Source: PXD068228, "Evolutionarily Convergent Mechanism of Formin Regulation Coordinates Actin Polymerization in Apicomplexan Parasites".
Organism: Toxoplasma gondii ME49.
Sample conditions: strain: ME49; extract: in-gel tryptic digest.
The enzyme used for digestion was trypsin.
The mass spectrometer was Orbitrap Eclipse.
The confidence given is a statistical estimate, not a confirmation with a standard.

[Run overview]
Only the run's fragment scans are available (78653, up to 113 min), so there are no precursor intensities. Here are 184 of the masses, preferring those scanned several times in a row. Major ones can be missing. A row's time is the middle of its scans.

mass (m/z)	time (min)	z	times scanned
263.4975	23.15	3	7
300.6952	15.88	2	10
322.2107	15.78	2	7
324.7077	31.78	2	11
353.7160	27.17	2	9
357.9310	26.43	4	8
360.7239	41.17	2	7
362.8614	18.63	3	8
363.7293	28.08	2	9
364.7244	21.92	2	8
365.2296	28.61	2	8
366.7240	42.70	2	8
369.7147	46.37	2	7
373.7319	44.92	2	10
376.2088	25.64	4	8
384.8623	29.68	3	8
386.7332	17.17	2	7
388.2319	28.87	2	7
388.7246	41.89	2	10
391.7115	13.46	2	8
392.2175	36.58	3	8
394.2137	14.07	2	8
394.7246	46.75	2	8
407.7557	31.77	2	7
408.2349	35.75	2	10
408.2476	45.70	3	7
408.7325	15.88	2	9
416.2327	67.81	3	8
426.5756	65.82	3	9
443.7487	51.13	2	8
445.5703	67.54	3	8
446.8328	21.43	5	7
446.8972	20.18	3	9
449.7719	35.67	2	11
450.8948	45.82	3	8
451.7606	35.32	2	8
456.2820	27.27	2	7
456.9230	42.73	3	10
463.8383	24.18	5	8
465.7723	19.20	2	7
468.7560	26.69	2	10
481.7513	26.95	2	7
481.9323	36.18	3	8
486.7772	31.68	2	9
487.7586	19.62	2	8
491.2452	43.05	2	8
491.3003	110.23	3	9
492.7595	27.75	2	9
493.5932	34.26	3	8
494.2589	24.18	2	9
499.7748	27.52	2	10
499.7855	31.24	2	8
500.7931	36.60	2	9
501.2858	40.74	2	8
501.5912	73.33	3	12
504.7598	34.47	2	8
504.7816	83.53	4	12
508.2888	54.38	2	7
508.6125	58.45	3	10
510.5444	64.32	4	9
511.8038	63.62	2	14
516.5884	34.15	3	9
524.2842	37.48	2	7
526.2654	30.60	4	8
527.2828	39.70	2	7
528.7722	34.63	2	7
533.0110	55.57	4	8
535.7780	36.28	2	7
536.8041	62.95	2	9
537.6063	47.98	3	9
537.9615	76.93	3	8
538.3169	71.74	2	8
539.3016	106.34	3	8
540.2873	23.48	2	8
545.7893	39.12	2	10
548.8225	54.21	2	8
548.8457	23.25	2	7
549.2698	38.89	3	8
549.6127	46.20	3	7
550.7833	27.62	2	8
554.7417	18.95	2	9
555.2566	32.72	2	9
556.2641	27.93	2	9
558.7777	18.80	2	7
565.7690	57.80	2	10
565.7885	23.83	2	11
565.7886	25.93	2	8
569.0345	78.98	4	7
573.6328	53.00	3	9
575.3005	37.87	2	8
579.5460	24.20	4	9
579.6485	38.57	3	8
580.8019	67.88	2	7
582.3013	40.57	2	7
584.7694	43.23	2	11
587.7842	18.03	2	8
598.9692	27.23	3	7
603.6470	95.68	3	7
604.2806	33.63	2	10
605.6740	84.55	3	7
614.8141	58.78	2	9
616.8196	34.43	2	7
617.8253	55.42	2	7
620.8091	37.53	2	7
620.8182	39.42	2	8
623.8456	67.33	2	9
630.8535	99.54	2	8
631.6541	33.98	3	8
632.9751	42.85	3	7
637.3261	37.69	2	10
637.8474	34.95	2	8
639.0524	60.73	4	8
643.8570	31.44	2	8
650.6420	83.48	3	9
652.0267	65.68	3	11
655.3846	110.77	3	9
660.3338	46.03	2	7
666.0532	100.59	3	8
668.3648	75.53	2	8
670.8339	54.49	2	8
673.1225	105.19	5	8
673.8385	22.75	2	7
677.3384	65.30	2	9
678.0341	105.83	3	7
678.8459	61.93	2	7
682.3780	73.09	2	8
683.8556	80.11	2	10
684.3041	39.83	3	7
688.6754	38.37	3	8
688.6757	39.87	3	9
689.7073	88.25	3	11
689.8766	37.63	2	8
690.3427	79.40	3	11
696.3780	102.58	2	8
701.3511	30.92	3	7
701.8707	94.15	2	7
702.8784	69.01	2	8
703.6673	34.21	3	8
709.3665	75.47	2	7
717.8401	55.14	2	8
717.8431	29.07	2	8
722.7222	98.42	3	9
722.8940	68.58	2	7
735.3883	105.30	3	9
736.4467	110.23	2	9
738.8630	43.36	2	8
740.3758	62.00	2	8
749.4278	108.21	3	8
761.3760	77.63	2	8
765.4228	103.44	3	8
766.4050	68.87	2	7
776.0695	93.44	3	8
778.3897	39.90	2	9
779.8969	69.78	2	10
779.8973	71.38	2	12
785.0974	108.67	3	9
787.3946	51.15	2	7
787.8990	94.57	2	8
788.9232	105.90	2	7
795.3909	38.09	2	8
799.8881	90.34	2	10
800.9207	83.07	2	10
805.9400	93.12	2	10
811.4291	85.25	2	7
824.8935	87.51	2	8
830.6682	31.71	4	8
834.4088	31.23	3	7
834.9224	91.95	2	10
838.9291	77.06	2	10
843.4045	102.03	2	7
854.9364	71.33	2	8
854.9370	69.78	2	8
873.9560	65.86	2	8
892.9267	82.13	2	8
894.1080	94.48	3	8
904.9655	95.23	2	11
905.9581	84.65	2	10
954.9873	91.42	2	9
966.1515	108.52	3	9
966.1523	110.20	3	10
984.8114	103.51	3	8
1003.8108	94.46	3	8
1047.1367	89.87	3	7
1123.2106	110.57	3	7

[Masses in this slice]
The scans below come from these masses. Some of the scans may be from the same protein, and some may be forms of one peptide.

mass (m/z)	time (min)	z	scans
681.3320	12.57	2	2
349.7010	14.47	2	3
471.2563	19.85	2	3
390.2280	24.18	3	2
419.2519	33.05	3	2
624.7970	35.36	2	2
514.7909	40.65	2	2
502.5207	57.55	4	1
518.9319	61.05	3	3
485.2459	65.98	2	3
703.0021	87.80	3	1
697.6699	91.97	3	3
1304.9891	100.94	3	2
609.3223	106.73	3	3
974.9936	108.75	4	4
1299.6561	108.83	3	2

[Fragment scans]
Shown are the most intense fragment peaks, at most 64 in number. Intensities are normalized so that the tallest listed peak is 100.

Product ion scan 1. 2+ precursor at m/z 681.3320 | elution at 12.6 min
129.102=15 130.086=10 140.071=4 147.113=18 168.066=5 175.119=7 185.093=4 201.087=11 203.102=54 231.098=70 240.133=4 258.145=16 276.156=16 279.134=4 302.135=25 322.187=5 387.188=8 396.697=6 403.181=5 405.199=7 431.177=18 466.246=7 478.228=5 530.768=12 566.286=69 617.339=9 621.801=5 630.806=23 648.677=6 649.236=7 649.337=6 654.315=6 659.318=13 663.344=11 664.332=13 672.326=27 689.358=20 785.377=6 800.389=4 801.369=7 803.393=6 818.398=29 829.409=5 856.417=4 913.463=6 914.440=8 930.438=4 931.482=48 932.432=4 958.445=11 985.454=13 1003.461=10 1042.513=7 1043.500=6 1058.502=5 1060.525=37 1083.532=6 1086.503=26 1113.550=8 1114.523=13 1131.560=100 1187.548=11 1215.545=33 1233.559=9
Putative peptide: TEAEIEREQEK 0.99
Source protein: DNA topoisomerase I (TGME49_234360, S8F040)
Fragment matches:
147.113  y1
276.156  y2
689.358  y5
818.398  y6
931.482  y7
466.246  y7^2+
1060.525  y8
530.768  y8^2+
1131.560  y9
566.286  y9^2+
630.806  y10^2+
231.098  b2
302.135  b3
431.177  b4
829.409  b7
958.445  b8
1086.503  b9
1215.545  b10
129.102  y1-H2O
130.086  y1-NH3
258.145  y2-H2O
387.188  y3-NH3
800.389  y6-H2O
801.369  y6-NH3
913.463  y7-H2O
1042.513  y8-H2O
1043.500  y8-NH3
1113.550  y9-H2O
621.801  y10-H2O^2+
203.102  a2
403.181  a4
1187.548  a10
672.326  p-H2O^2+
201.087  EA internal

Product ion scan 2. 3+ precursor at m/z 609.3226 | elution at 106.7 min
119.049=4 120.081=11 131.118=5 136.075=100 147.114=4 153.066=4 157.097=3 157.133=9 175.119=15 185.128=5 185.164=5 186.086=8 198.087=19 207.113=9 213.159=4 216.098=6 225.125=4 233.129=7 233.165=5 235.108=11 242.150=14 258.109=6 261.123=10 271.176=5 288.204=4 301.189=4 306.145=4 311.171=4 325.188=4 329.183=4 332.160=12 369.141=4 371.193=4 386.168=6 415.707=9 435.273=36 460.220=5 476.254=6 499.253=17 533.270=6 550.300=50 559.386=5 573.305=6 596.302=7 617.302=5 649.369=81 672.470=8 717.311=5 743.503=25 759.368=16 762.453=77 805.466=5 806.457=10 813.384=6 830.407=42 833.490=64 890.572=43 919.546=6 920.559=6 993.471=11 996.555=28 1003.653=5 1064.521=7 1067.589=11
Putative peptide: LQEGAPYAYALVDFIR 0.99
Source protein: DNA topoisomerase I (TGME49_234360, S8F040)
Fragment matches:
175.119  y1
288.204  y2
435.273  y3
550.300  y4
649.369  y5
325.188  y5^2+
762.453  y6
833.490  y7
996.555  y8
1067.589  y9
242.150  b2
371.193  b3
499.253  b5
596.302  b6
759.368  b7
830.407  b8
993.471  b9
271.176  y2-NH3
533.270  y4-NH3
225.125  b2-NH3
813.384  b8-NH3
157.133  AL-CO internal
185.128  AL internal
185.164  LV-CO internal
207.113  YA-CO internal
213.159  LV internal
233.129  PY-CO internal
235.108  YA internal
258.109  QE internal
261.123  PY internal
306.145  AYA internal
332.160  APY internal
386.168  QEGA internal
120.081  immonium F
136.075  immonium Y

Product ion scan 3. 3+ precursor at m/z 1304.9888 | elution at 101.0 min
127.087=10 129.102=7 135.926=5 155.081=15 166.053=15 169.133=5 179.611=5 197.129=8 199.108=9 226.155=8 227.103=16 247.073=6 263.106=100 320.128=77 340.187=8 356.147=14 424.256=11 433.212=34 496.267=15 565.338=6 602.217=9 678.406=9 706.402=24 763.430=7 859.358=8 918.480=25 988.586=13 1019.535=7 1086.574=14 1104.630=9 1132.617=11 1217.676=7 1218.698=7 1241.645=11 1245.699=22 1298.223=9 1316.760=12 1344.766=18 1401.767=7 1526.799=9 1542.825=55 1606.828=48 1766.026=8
Putative peptide: RGPANPLPDTIIVM[+15.9949]DPKPEIPVVQPEEMDEGVLGPM[+15.9949] 0.80; or RGPANPLPDTIIVMDPKPEIPVVQPEEM[+15.9949]DEGVLGPM[+15.9949] 0.10
The peaks do not settle the modification site.
Source protein: 40S ribosomal protein S3 (RPS3, S8EZS1)
Fragment matches, assuming the first:
166.053  y1
263.106  y2
320.128  y3
433.212  y4
496.267  b5
706.402  b7
918.480  b9
1019.535  b10
1132.617  b11
1245.699  b12
1344.766  b13
1606.828  b15
199.108  y2-CH4SO
1542.825  b15-CH4SO
678.406  a7
127.087  GP-CO internal
155.081  GP internal
169.133  PV-CO internal
197.129  PV internal
226.155  PK internal
227.103  PE internal
247.073  MD internal
340.187  PEI internal
356.147  PEE internal
424.256  PVVQ internal
565.338  PKPEI internal
602.217  PEEMD internal

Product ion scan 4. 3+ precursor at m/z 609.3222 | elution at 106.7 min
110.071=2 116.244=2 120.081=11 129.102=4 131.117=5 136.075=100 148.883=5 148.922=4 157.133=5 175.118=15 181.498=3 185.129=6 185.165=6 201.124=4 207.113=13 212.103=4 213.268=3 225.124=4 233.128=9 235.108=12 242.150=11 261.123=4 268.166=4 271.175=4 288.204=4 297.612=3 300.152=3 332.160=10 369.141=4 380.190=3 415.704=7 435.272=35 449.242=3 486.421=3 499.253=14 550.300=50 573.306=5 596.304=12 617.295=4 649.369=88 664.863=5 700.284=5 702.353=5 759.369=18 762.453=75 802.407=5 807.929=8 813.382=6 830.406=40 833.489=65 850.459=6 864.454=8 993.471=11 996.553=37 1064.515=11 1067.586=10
The same precursor as scan 2 and at about the same time. The peaks in common include scan 2's y2, y3, y4, y5, y6, y7, y8 and y9.
Putative peptide: LQEGAPYAYALVDFIR 0.99
Source protein: DNA topoisomerase I (TGME49_234360, S8F040)
Fragment matches:
175.118  y1
288.204  y2
435.272  y3
550.300  y4
649.369  y5
762.453  y6
833.489  y7
996.553  y8
1067.586  y9
242.150  b2
499.253  b5
596.304  b6
759.369  b7
830.406  b8
993.471  b9
1064.515  b10
271.175  y2-NH3
225.124  b2-NH3
813.382  b8-NH3
802.407  a8
157.133  AL-CO internal
185.129  AL internal
207.113  YA-CO internal
233.128  PY-CO internal
235.108  YA internal
261.123  PY internal
332.160  APY internal
120.081  immonium F
136.075  immonium Y

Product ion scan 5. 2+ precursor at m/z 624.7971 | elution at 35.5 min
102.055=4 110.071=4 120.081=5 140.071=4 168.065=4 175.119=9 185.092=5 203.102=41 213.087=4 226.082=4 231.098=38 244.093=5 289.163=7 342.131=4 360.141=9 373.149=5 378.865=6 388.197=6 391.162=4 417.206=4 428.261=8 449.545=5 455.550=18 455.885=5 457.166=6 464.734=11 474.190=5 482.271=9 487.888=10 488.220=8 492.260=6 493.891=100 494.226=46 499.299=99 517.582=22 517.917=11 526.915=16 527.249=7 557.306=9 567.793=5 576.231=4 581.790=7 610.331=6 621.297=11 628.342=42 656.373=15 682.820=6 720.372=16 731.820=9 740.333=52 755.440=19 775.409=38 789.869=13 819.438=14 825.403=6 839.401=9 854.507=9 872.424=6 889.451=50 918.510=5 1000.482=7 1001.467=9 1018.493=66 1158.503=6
Putative peptide: TEENFEPINR 0.99
Source protein: DNA topoisomerase I (TGME49_234360, S8F040)
Fragment matches:
175.119  y1
289.163  y2
499.299  y4
628.342  y5
775.409  y6
889.451  y7
1018.493  y8
231.098  b2
360.141  b3
482.271  y4-NH3
610.331  y5-H2O
872.424  y7-NH3
1000.482  y8-H2O
1001.467  y8-NH3
213.087  b2-H2O
342.131  b3-H2O
203.102  a2
226.082  EN-H2O internal
244.093  EN internal
373.149  ENF-H2O internal
391.162  ENF internal
102.055  immonium E
120.081  immonium F

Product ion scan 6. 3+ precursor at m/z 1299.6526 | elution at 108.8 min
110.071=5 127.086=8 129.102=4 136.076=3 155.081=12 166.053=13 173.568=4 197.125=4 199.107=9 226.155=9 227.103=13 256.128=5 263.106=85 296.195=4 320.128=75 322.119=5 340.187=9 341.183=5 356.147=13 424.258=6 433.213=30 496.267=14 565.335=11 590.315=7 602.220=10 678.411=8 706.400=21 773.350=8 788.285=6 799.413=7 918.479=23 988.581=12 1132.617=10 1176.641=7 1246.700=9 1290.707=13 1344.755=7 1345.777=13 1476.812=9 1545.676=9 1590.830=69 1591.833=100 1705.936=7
Putative peptide: RGPANPLPDTIIVMDPKPEIPVVQPEEMDEGVLGPM[+15.9949] 0.90
Source protein: 40S ribosomal protein S3 (RPS3, S8EZS1)
Fragment matches:
166.053  y1
263.106  y2
320.128  y3
433.213  y4
496.267  b5
706.400  b7
918.479  b9
1132.617  b11
1344.755  b13
1590.830  b15
199.107  y2-CH4SO
256.128  y3-CH4SO
127.086  GP-CO internal
155.081  GP internal
226.155  PK internal
227.103  PE internal
296.195  PVV internal
340.187  PEI internal
341.183  DPK internal
356.147  PEE internal
424.258  PVVQ internal
565.335  PKPEI internal
1591.833  b15 M+1

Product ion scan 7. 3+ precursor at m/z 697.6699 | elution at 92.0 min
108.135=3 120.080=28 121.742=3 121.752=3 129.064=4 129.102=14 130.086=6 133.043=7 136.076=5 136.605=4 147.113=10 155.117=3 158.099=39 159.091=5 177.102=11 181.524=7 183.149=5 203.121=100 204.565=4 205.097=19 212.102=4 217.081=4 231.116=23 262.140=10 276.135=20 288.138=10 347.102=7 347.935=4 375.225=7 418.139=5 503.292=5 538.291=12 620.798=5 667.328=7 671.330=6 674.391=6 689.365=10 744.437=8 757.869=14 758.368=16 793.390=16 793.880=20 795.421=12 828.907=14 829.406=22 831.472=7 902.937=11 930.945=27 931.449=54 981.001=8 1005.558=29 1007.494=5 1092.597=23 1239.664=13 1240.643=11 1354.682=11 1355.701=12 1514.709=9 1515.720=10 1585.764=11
Putative peptide: MVGFAAC[+57.0215]DFSPIKEYLDK 0.99
Source protein: DNA topoisomerase I (TGME49_234360, S8F040)
Fragment matches:
147.113  y1
262.140  y2
375.225  y3
538.291  y4
667.328  y5
795.421  y6
1005.558  y8
503.292  y8^2+
1092.597  y9
1239.664  y10
1354.682  y11
1514.709  y12
757.869  y12^2+
1585.764  y13
793.390  y13^2+
828.907  y14^2+
930.945  y16^2+
231.116  b2
288.138  b3
129.102  y1-H2O
130.086  y1-NH3
203.121  a2
177.102  GF-CO internal
205.097  GF internal
276.135  GFA internal
347.102  AC[+57.0215]D internal
418.139  AAC[+57.0215]D internal
120.080  immonium F
133.043  immonium C(cam)
136.076  immonium Y
758.368  y12^2+ M+1
829.406  y14^2+ M+1
931.449  y16^2+ M+1
1515.720  y12 M+1

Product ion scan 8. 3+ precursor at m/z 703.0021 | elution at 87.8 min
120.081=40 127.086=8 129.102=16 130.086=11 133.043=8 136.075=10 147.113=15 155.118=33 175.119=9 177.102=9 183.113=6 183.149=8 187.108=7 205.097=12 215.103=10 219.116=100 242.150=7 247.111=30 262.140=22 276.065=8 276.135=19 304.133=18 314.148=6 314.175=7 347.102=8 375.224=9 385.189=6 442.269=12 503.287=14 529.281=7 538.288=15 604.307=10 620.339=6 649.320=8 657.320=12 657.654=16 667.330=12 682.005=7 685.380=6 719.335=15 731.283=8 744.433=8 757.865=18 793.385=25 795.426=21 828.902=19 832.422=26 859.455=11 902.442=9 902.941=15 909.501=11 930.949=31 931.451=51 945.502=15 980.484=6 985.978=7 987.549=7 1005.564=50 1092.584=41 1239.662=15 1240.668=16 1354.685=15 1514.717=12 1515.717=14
Relative to scan 7, this peptide measures about 16.00 Da heavier. Shared peaks include scan 7's y8^2+, y10, y11, y12, y12^2+, y13^2+, y14^2+ and y16^2+. Moved by the same mass: that scan's b2 to 247.111, b3 to 304.133.
Putative peptide: M[+15.9949]VGFAAC[+57.0215]DFSPIKEYLDK 0.99
Source protein: DNA topoisomerase I (TGME49_234360, S8F040)
Fragment matches:
147.113  y1
262.140  y2
375.224  y3
538.288  y4
667.330  y5
795.426  y6
1005.564  y8
503.287  y8^2+
1239.662  y10
620.339  y10^2+
1354.685  y11
1514.717  y12
757.865  y12^2+
793.385  y13^2+
828.902  y14^2+
902.442  y15^2+
930.949  y16^2+
980.484  y17^2+
247.111  b2
304.133  b3
129.102  y1-H2O
130.086  y1-NH3
649.320  y5-H2O
987.549  y8-H2O
183.113  b2-CH4SO
529.281  b6-CH4SO
219.116  a2
276.135  a3
177.102  GF-CO internal
205.097  GF internal
276.065  C[+57.0215]D internal
347.102  AC[+57.0215]D internal
744.433  PIKEYL internal
120.081  immonium F
133.043  immonium C(cam)
136.075  immonium Y
902.941  y15^2+ M+1
931.451  y16^2+ M+1
1240.668  y10 M+1
1515.717  y12 M+1

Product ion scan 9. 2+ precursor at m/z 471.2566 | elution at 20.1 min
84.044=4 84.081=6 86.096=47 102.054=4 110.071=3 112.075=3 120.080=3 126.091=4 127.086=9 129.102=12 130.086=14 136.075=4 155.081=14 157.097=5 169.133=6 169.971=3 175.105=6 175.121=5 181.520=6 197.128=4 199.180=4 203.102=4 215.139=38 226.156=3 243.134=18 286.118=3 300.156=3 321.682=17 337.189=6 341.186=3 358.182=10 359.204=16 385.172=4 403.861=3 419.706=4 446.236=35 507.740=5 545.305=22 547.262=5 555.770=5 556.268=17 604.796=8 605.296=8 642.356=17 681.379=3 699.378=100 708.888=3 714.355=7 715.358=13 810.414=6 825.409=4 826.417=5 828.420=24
Putative peptide: LEGPVSPSR 0.99
Source protein: DNA topoisomerase I (TGME49_234360, S8F040)
Fragment matches:
175.121  y1
359.204  y3
446.236  y4
545.305  y5
642.356  y6
321.682  y6^2+
699.378  y7
828.420  y8
243.134  b2
300.156  b3
341.186  y7-H2O^2+
810.414  y8-H2O
215.139  a2
127.086  GP-CO internal
155.081  GP internal
169.133  PV-CO internal
197.128  PV internal
84.044  immonium E-H2O
86.096  immonium L/I
102.054  immonium E

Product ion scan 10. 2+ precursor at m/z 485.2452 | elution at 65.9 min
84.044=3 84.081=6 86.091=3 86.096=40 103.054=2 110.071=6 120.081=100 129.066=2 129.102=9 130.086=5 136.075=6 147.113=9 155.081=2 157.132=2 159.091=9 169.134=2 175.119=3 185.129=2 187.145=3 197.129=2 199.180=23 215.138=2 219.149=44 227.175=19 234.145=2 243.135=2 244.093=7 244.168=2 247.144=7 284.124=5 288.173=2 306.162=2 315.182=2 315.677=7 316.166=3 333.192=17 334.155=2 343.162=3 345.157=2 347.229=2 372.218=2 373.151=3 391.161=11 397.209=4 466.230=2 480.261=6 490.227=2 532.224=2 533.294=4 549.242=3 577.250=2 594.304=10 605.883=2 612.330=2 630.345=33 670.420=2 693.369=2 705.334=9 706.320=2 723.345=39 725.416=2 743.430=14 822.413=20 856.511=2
Putative peptide: FVENFWK 0.99
Source protein: DNA topoisomerase I (TGME49_234360, S8F040)
Fragment matches:
147.113  y1
333.192  y2
480.261  y3
594.304  y4
723.345  y5
822.413  y6
247.144  b2
490.227  b4
129.102  y1-H2O
130.086  y1-NH3
315.182  y2-H2O
316.166  y2-NH3
705.334  y5-H2O
706.320  y5-NH3
219.149  a2
244.093  EN internal
306.162  FW-CO internal
334.155  FW internal
343.162  VEN internal
373.151  ENF-H2O internal
391.161  ENF internal
84.044  immonium E-H2O
84.081  immonium K-NH3
120.081  immonium F
159.091  immonium W
Probable second peptide in the scan: LLLPGELSK/2 at m/z 485.30, with b2 227.175, y2 234.145, y3 347.229, y5 533.294, y6 630.345, y7 743.430, y8 856.511

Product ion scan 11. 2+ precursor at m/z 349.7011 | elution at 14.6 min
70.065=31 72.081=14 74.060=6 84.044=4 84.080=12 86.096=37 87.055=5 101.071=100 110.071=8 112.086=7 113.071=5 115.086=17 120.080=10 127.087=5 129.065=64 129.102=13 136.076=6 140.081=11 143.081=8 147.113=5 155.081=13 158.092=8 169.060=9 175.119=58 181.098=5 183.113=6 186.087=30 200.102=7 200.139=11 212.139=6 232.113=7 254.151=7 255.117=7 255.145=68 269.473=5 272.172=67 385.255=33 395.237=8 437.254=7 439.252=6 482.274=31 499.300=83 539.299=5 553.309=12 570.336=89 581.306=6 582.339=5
Putative peptide: GAANLPR 0.98
Source protein: DNA topoisomerase I (TGME49_234360, S8F040)
Fragment matches:
175.119  y1
272.172  y2
385.255  y3
499.300  y4
570.336  y5
129.065  b2
200.102  b3
158.092  y1-NH3
255.145  y2-NH3
482.274  y4-NH3
553.309  y5-NH3
101.071  a2
115.086  AA-CO internal
143.081  AA internal
186.087  AN internal
70.065  immonium P
86.096  immonium L/I
87.055  immonium N
112.086  immonium R-NH3

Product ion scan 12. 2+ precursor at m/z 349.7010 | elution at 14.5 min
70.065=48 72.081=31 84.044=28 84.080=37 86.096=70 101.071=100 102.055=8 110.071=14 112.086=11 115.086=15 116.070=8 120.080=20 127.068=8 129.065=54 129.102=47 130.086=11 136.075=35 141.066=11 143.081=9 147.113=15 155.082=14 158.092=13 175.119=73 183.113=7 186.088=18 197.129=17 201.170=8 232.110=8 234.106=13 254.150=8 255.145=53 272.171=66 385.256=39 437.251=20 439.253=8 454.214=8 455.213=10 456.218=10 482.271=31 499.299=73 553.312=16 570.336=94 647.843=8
The same precursor as scan 11 and at about the same time. Shared peaks include that scan's b2, y1, y2, y3, y4 and y5.
Putative peptide: GAANLPR 0.98
Source protein: DNA topoisomerase I (TGME49_234360, S8F040)
Fragment matches:
175.119  y1
272.171  y2
385.256  y3
499.299  y4
570.336  y5
129.065  b2
158.092  y1-NH3
255.145  y2-NH3
482.271  y4-NH3
553.312  y5-NH3
101.071  a2
115.086  AA-CO internal
143.081  AA internal
186.088  AN internal
70.065  immonium P
86.096  immonium L/I
112.086  immonium R-NH3

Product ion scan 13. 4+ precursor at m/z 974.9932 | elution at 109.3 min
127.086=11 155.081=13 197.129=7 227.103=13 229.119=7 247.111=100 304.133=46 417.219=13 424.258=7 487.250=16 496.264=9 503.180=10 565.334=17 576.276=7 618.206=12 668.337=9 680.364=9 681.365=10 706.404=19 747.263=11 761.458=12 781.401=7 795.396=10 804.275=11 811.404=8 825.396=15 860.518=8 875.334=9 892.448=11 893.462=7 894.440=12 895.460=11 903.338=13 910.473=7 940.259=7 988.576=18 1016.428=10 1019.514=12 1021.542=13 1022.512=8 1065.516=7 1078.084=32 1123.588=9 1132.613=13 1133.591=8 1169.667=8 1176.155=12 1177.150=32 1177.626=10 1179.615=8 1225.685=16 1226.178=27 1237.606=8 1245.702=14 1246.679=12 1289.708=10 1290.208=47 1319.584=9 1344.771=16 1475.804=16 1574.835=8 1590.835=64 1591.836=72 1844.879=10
Same neutral mass as scan 6, at another charge and at about the same time. A modification may sit on another residue here, which would move the fragments between the two sites. The peaks in common include that scan's b5, b7, b11, b13 and b15.
Putative peptide: RGPANPLPDTIIVMDPKPEIPVVQPEEM[+15.9949]DEGVLGPM 0.90
Source protein: 40S ribosomal protein S3 (RPS3, S8EZS1)
Fragment matches:
247.111  y2
304.133  y3
417.219  y4
496.264  b5
706.404  b7
1132.613  b11
1245.702  b12
1344.771  b13
1475.804  b14
1590.835  b15
1021.542  b19^2+
681.365  b19^3+
1078.084  b20^2+
1176.155  b22^2+
1225.685  b23^2+
1289.708  b24^2+
127.086  GP-CO internal
155.081  GP internal
197.129  PV internal
227.103  PE internal
424.258  PVVQ internal
503.180  PEEM[+15.9949] internal
565.334  PKPEI internal
618.206  PEEM[+15.9949]D internal
1226.178  b23^2+ M+1
1591.836  b15 M+1

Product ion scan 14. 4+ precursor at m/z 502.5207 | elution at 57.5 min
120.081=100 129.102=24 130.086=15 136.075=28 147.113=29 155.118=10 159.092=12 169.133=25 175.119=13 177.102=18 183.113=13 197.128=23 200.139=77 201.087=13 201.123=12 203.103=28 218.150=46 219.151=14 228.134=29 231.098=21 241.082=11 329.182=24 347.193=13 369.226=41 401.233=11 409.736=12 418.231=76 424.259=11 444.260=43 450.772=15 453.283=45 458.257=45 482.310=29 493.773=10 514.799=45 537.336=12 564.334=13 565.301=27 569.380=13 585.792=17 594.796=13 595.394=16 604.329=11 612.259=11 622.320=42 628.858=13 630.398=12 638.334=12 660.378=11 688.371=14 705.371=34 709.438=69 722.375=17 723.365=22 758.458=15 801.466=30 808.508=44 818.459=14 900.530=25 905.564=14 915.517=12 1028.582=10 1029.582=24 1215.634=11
Putative peptide: NLPKDHPILVEEGFAEAK 0.99
Source protein: DNA topoisomerase I (TGME49_234360, S8F040)
Fragment matches:
147.113  y1
218.150  y2
347.193  y3
418.231  y4
565.301  y5
622.320  y6
228.134  b2
453.283  b4
705.371  b6
915.517  b8
458.257  b8^2+
1028.582  b9
514.799  b9^2+
564.334  b10^2+
628.858  b11^2+
129.102  y1-H2O
130.086  y1-NH3
201.123  y2-NH3
329.182  y3-H2O
200.139  a2
201.087  AE internal
120.081  immonium F
Probable second peptide in the scan: VPVNLLPPR/2 at m/z 502.82, with y1 175.119, b2 197.128, y3 369.226, y4 482.310, y5 595.394, y6 709.438, y7 808.508, y8 905.564

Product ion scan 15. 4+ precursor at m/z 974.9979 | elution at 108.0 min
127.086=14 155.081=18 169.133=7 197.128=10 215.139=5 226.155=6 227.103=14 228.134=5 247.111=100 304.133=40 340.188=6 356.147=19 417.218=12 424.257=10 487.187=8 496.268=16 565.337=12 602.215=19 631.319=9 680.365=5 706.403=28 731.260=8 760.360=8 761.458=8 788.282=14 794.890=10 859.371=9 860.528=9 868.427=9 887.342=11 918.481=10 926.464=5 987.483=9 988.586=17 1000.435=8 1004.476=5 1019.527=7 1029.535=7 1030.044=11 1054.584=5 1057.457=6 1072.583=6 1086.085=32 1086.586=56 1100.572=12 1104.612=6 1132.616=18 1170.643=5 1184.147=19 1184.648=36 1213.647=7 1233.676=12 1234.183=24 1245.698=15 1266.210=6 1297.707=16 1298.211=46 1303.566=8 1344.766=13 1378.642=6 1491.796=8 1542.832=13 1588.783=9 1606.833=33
The same precursor as scan 13. A modification may sit on another residue here, which would move the fragments between the two sites. Recurring here: scan 13's b5, b7, b11, b12, b13, y2, y3 and y4.
Putative peptide: RGPANPLPDTIIVM[+15.9949]DPKPEIPVVQPEEMDEGVLGPM 0.90
Source protein: 40S ribosomal protein S3 (RPS3, S8EZS1)
Fragment matches:
247.111  y2
304.133  y3
417.218  y4
1303.566  y12
496.268  b5
706.403  b7
918.481  b9
1019.527  b10
1132.616  b11
1245.698  b12
1344.766  b13
1491.796  b14
1606.833  b15
1029.535  b19^2+
1086.085  b20^2+
1184.147  b22^2+
1233.676  b23^2+
1297.707  b24^2+
1542.832  b15-CH4SO
1104.612  a11
127.086  GP-CO internal
155.081  GP internal
169.133  PV-CO internal
197.128  PV internal
215.139  TI internal
226.155  PK internal
227.103  PE internal
228.134  VQ internal
340.188  PEI internal
356.147  PEE internal
424.257  PVVQ internal
487.187  PEEM internal
565.337  PKPEI internal
602.215  PEEMD internal
731.260  PEEMDE internal
1030.044  b19^2+ M+1
1086.586  b20^2+ M+1
1184.648  b22^2+ M+1
1234.183  b23^2+ M+1
1298.211  b24^2+ M+1
Probable second peptide in the scan: TFDPFEILQVEPSASNR/2 at m/z 975.49, with y6 631.319, y7 760.360, y9 987.483, y10 1100.572

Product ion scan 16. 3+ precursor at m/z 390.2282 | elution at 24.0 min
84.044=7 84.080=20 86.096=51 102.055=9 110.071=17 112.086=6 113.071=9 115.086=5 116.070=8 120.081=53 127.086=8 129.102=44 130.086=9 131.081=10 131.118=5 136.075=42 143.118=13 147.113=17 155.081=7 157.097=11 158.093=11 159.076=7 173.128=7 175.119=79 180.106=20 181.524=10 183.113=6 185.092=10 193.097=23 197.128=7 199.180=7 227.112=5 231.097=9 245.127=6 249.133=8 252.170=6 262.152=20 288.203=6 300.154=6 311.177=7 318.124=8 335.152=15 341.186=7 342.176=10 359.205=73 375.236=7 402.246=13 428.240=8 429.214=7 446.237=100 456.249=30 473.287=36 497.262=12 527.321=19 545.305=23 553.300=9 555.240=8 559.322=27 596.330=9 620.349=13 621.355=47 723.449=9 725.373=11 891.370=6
Against scan 9, this peptide measures about 227.16 Da heavier. The peaks in common include scan 9's y1, y3, y4 and y5. Moved by the same mass: scan 9's b3 to 527.321 (b5 here).
Putative peptide: VKLEGPVSPSR 0.98
Source protein: DNA topoisomerase I (TGME49_234360, S8F040)
Fragment matches:
175.119  y1
262.152  y2
359.205  y3
180.106  y3^2+
446.237  y4
545.305  y5
527.321  b5
158.093  y1-NH3
245.127  y2-NH3
342.176  y3-NH3
429.214  y4-NH3
341.186  y7-H2O^2+
300.154  LEG internal
84.044  immonium E-H2O
84.080  immonium K-NH3
86.096  immonium L/I
102.055  immonium E
112.086  immonium R-NH3

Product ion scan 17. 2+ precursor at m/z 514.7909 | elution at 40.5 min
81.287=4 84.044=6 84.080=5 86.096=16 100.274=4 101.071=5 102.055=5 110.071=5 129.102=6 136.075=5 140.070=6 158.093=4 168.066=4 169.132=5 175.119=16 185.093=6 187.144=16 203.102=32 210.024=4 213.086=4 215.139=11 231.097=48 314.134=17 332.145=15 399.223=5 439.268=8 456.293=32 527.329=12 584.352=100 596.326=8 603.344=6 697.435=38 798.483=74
Putative peptide: TETLGAPALR 0.99
Source protein: DNA topoisomerase I (TGME49_234360, S8F040)
Fragment matches:
175.119  y1
456.293  y4
527.329  y5
584.352  y6
697.435  y7
798.483  y8
231.097  b2
332.145  b3
158.093  y1-NH3
439.268  y4-NH3
213.086  b2-H2O
314.134  b3-H2O
203.102  a2
187.144  TL-CO internal
215.139  TL internal
84.044  immonium E-H2O
86.096  immonium L/I
102.055  immonium E

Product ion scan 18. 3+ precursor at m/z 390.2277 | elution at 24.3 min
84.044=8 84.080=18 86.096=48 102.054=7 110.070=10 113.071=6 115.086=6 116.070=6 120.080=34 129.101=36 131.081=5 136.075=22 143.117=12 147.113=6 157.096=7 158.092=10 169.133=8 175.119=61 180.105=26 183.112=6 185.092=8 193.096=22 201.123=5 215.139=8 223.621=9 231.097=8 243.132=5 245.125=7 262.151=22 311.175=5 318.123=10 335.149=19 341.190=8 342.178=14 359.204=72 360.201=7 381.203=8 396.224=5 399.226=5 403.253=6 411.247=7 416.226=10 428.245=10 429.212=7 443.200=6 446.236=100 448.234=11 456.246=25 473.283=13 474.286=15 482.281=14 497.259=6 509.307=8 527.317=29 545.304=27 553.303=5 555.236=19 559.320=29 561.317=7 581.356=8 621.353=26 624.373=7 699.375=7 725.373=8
Same precursor as scan 16 and at about the same time. The peaks in common include that scan's b5, y1, y2, y3, y3^2+, y4 and y5.
Putative peptide: VKLEGPVSPSR 0.95
Source protein: DNA topoisomerase I (TGME49_234360, S8F040)
Fragment matches:
175.119  y1
262.151  y2
359.204  y3
180.105  y3^2+
446.236  y4
223.621  y4^2+
545.304  y5
699.375  y7
527.317  b5
624.373  b6
158.092  y1-NH3
245.125  y2-NH3
341.190  y3-H2O
342.178  y3-NH3
429.212  y4-NH3
509.307  b5-H2O
157.096  SP-CO internal
185.092  SP internal
215.139  LE-CO internal
243.132  LE internal
84.044  immonium E-H2O
84.080  immonium K-NH3
86.096  immonium L/I
102.054  immonium E

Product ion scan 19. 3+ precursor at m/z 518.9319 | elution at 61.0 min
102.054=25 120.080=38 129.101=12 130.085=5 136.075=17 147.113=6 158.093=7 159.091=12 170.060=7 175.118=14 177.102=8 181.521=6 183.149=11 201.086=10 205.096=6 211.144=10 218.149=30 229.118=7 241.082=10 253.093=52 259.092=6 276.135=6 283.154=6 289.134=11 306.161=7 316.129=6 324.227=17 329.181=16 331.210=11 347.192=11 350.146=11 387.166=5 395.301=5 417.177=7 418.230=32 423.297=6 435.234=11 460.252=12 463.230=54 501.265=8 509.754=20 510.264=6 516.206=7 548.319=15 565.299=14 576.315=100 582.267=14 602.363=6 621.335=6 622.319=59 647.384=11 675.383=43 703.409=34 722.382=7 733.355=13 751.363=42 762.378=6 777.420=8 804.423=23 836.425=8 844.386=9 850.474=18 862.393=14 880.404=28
Compared with scan 14, this peptide measures about 452.28 Da lighter. Shared peaks include scan 14's y1, y2, y3, y4, y5 and y6. Moved by the same mass: that scan's b6 to 253.093 (b2 here), b8 to 463.230 (b4 here), b9 to 576.315 (b5 here).
Putative peptide: DHPILVEEGFAEAK 0.99
Source protein: DNA topoisomerase I (TGME49_234360, S8F040)
Fragment matches:
147.113  y1
218.149  y2
347.192  y3
418.230  y4
565.299  y5
283.154  y5^2+
622.319  y6
751.363  y7
880.404  y8
253.093  b2
350.146  b3
463.230  b4
576.315  b5
675.383  b6
804.423  b7
129.101  y1-H2O
130.085  y1-NH3
329.181  y3-H2O
733.355  y7-H2O
862.393  y8-H2O
435.234  a4
548.319  a5
647.384  a6
177.102  GF-CO internal
183.149  PI-CO internal
201.086  AE internal
205.096  GF internal
211.144  PI internal
229.118  VE internal
241.082  EE-H2O internal
259.092  EE internal
276.135  GFA internal
324.227  PIL internal
423.297  PILV internal
102.054  immonium E
120.080  immonium F
Probable second peptide in the scan: NAYQAGLNVYEGVR/3 at m/z 518.60, with y1 175.118, y3 331.210, y4 460.252, y6 722.382, y7 836.425

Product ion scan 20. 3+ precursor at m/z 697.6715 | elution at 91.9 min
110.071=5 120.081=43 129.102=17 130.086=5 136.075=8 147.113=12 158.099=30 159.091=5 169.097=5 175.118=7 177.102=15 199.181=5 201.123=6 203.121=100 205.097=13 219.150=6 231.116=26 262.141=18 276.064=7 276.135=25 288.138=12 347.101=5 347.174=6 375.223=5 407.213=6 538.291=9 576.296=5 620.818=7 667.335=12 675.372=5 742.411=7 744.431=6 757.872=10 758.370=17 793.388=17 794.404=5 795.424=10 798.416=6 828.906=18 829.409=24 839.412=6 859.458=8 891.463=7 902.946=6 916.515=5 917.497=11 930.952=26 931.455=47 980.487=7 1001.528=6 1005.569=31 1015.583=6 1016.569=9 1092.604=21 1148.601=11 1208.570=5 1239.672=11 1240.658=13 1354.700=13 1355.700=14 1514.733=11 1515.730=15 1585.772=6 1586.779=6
Same precursor as scan 7 and at about the same time. Recurring here: that scan's y10, y11, y12, y12^2+, y13, y13^2+, y14^2+ and y16^2+.
Putative peptide: MVGFAAC[+57.0215]DFSPIKEYLDK 0.99
Source protein: DNA topoisomerase I (TGME49_234360, S8F040)
Fragment matches:
147.113  y1
262.141  y2
375.223  y3
538.291  y4
667.335  y5
795.424  y6
1005.569  y8
1092.604  y9
1239.672  y10
1354.700  y11
1514.733  y12
757.872  y12^2+
1585.772  y13
793.388  y13^2+
828.906  y14^2+
930.952  y16^2+
980.487  y17^2+
231.116  b2
288.138  b3
129.102  y1-H2O
130.086  y1-NH3
203.121  a2
177.102  GF-CO internal
205.097  GF internal
276.135  GFA internal
347.174  GFAA internal
744.431  PIKEYL internal
120.081  immonium F
136.075  immonium Y
758.370  y12^2+ M+1
829.409  y14^2+ M+1
931.455  y16^2+ M+1
1355.700  y11 M+1
1515.730  y12 M+1
1586.779  y13 M+1

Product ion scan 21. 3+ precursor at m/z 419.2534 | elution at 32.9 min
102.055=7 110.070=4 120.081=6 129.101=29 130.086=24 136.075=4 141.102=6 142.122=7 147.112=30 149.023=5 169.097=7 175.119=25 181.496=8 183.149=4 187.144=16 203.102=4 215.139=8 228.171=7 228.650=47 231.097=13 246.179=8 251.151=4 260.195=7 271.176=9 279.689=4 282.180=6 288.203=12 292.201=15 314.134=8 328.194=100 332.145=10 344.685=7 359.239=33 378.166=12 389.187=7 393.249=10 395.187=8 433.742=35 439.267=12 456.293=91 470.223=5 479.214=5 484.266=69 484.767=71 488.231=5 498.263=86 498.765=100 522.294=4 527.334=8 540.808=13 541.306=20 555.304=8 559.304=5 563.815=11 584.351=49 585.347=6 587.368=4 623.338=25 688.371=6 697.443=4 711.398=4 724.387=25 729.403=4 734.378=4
Compared with scan 17, this peptide measures about 227.17 Da heavier. Recurring here: that scan's y1, y4, y5, y6 and y7. Shifted by that mass: that scan's b3 to 559.304 (b5 here).
Putative peptide: VKTETLGAPALR 0.90
Source protein: DNA topoisomerase I (TGME49_234360, S8F040)
Fragment matches:
175.119  y1
288.203  y2
359.239  y3
456.293  y4
228.650  y4^2+
527.334  y5
584.351  y6
697.443  y7
228.171  b2
559.304  b5
729.403  b7
484.767  b10^2+
541.306  b11^2+
271.176  y2-NH3
439.267  y4-NH3
711.398  b7-H2O
282.180  PAL internal
314.134  TET-H2O internal
332.145  TET internal
102.055  immonium E

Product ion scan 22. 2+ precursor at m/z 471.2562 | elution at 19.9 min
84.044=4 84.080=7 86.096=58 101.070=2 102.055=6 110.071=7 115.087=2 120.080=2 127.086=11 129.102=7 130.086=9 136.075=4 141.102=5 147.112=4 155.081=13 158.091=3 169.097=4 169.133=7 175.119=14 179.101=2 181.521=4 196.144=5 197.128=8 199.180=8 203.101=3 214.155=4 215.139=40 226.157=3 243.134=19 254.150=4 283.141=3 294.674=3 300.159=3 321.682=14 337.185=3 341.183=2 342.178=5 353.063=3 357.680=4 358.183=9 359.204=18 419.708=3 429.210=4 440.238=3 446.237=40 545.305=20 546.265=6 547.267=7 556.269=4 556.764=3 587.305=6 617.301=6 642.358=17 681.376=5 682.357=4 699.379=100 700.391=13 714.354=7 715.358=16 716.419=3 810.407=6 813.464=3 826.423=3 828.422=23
The same precursor as scan 9 and at about the same time. Recurring here: scan 9's y1, y3, y4, y5, y6, y6^2+, y7 and y8.
Putative peptide: LEGPVSPSR 0.99
Source protein: DNA topoisomerase I (TGME49_234360, S8F040)
Fragment matches:
175.119  y1
359.204  y3
446.237  y4
545.305  y5
642.358  y6
321.682  y6^2+
699.379  y7
828.422  y8
243.134  b2
300.159  b3
158.091  y1-NH3
342.178  y3-NH3
429.210  y4-NH3
682.357  y7-NH3
810.407  y8-H2O
215.139  a2
127.086  GP-CO internal
155.081  GP internal
169.133  PV-CO internal
197.128  PV internal
254.150  GPV internal
341.183  GPVS internal
84.044  immonium E-H2O
86.096  immonium L/I
102.055  immonium E

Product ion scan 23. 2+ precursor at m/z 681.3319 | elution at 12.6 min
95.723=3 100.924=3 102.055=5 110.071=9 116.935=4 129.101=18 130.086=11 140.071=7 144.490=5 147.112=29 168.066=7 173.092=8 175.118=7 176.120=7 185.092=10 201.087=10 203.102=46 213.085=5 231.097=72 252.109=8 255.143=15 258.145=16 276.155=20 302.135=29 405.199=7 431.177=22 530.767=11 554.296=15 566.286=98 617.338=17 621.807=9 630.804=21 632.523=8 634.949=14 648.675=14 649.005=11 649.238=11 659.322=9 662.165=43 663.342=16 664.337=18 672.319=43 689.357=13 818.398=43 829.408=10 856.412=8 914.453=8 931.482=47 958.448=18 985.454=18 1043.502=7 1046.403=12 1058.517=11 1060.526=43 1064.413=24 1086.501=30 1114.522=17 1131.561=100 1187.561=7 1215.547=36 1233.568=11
The same precursor as scan 1 and at about the same time. Recurring here: that scan's y5, y6, y7, y8, y8^2+, y9, y9^2+ and y10^2+.
Putative peptide: TEAEIEREQEK 0.99
Source protein: DNA topoisomerase I (TGME49_234360, S8F040)
Fragment matches:
147.112  y1
276.155  y2
689.357  y5
818.398  y6
931.482  y7
1060.526  y8
530.767  y8^2+
1131.561  y9
566.286  y9^2+
630.804  y10^2+
231.097  b2
302.135  b3
431.177  b4
829.408  b7
958.448  b8
1086.501  b9
1215.547  b10
129.101  y1-H2O
130.086  y1-NH3
258.145  y2-H2O
914.453  y7-NH3
1043.502  y8-NH3
621.807  y10-H2O^2+
213.085  b2-H2O
203.102  a2
1058.517  a9
1187.561  a10
672.319  p-H2O^2+
173.092  EA-CO internal
201.087  EA internal
102.055  immonium E

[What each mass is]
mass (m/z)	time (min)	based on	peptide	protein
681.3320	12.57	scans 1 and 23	TEAEIEREQEK	DNA topoisomerase I (S8F040)
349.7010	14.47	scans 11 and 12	GAANLPR	DNA topoisomerase I (S8F040)
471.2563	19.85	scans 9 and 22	LEGPVSPSR	DNA topoisomerase I (S8F040)
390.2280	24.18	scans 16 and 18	VKLEGPVSPSR	DNA topoisomerase I (S8F040)
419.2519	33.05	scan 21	VKTETLGAPALR	DNA topoisomerase I (S8F040)
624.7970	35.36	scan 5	TEENFEPINR	DNA topoisomerase I (S8F040)
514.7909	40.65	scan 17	TETLGAPALR	DNA topoisomerase I (S8F040)
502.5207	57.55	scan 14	NLPKDHPILVEEGFAEAK	DNA topoisomerase I (S8F040)
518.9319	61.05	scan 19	DHPILVEEGFAEAK	DNA topoisomerase I (S8F040)
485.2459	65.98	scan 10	FVENFWK	DNA topoisomerase I (S8F040)
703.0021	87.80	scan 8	M[+15.9949]VGFAAC[+57.0215]DFSPIKEYLDK	DNA topoisomerase I (S8F040)
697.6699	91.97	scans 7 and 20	MVGFAAC[+57.0215]DFSPIKEYLDK	DNA topoisomerase I (S8F040)
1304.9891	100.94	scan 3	RGPANPLPDTIIVM[+15.9949]DPKPEIPVVQPEEMDEGVLGPM[+15.9949] (site uncertain)	RPS3
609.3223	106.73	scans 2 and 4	LQEGAPYAYALVDFIR	DNA topoisomerase I (S8F040)
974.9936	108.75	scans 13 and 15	RGPANPLPDTIIVM[+15.9949]DPKPEIPVVQPEEMDEGVLGPM	RPS3
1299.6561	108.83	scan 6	RGPANPLPDTIIVMDPKPEIPVVQPEEMDEGVLGPM[+15.9949]	RPS3

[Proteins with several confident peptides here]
- Scans 1, 2, 4, 5, 7, 8, 9, 10, 11, 12, 14, 16, 17, 18, 19, 20, 21, 22 and 23: 12 peptides of DNA topoisomerase I (TGME49_234360, S8F040). These scans cover residues 126-144, 169-179, 219-228, 233-243, 300-306, 311-328, 339-356 and 377-392 of its 890 residues.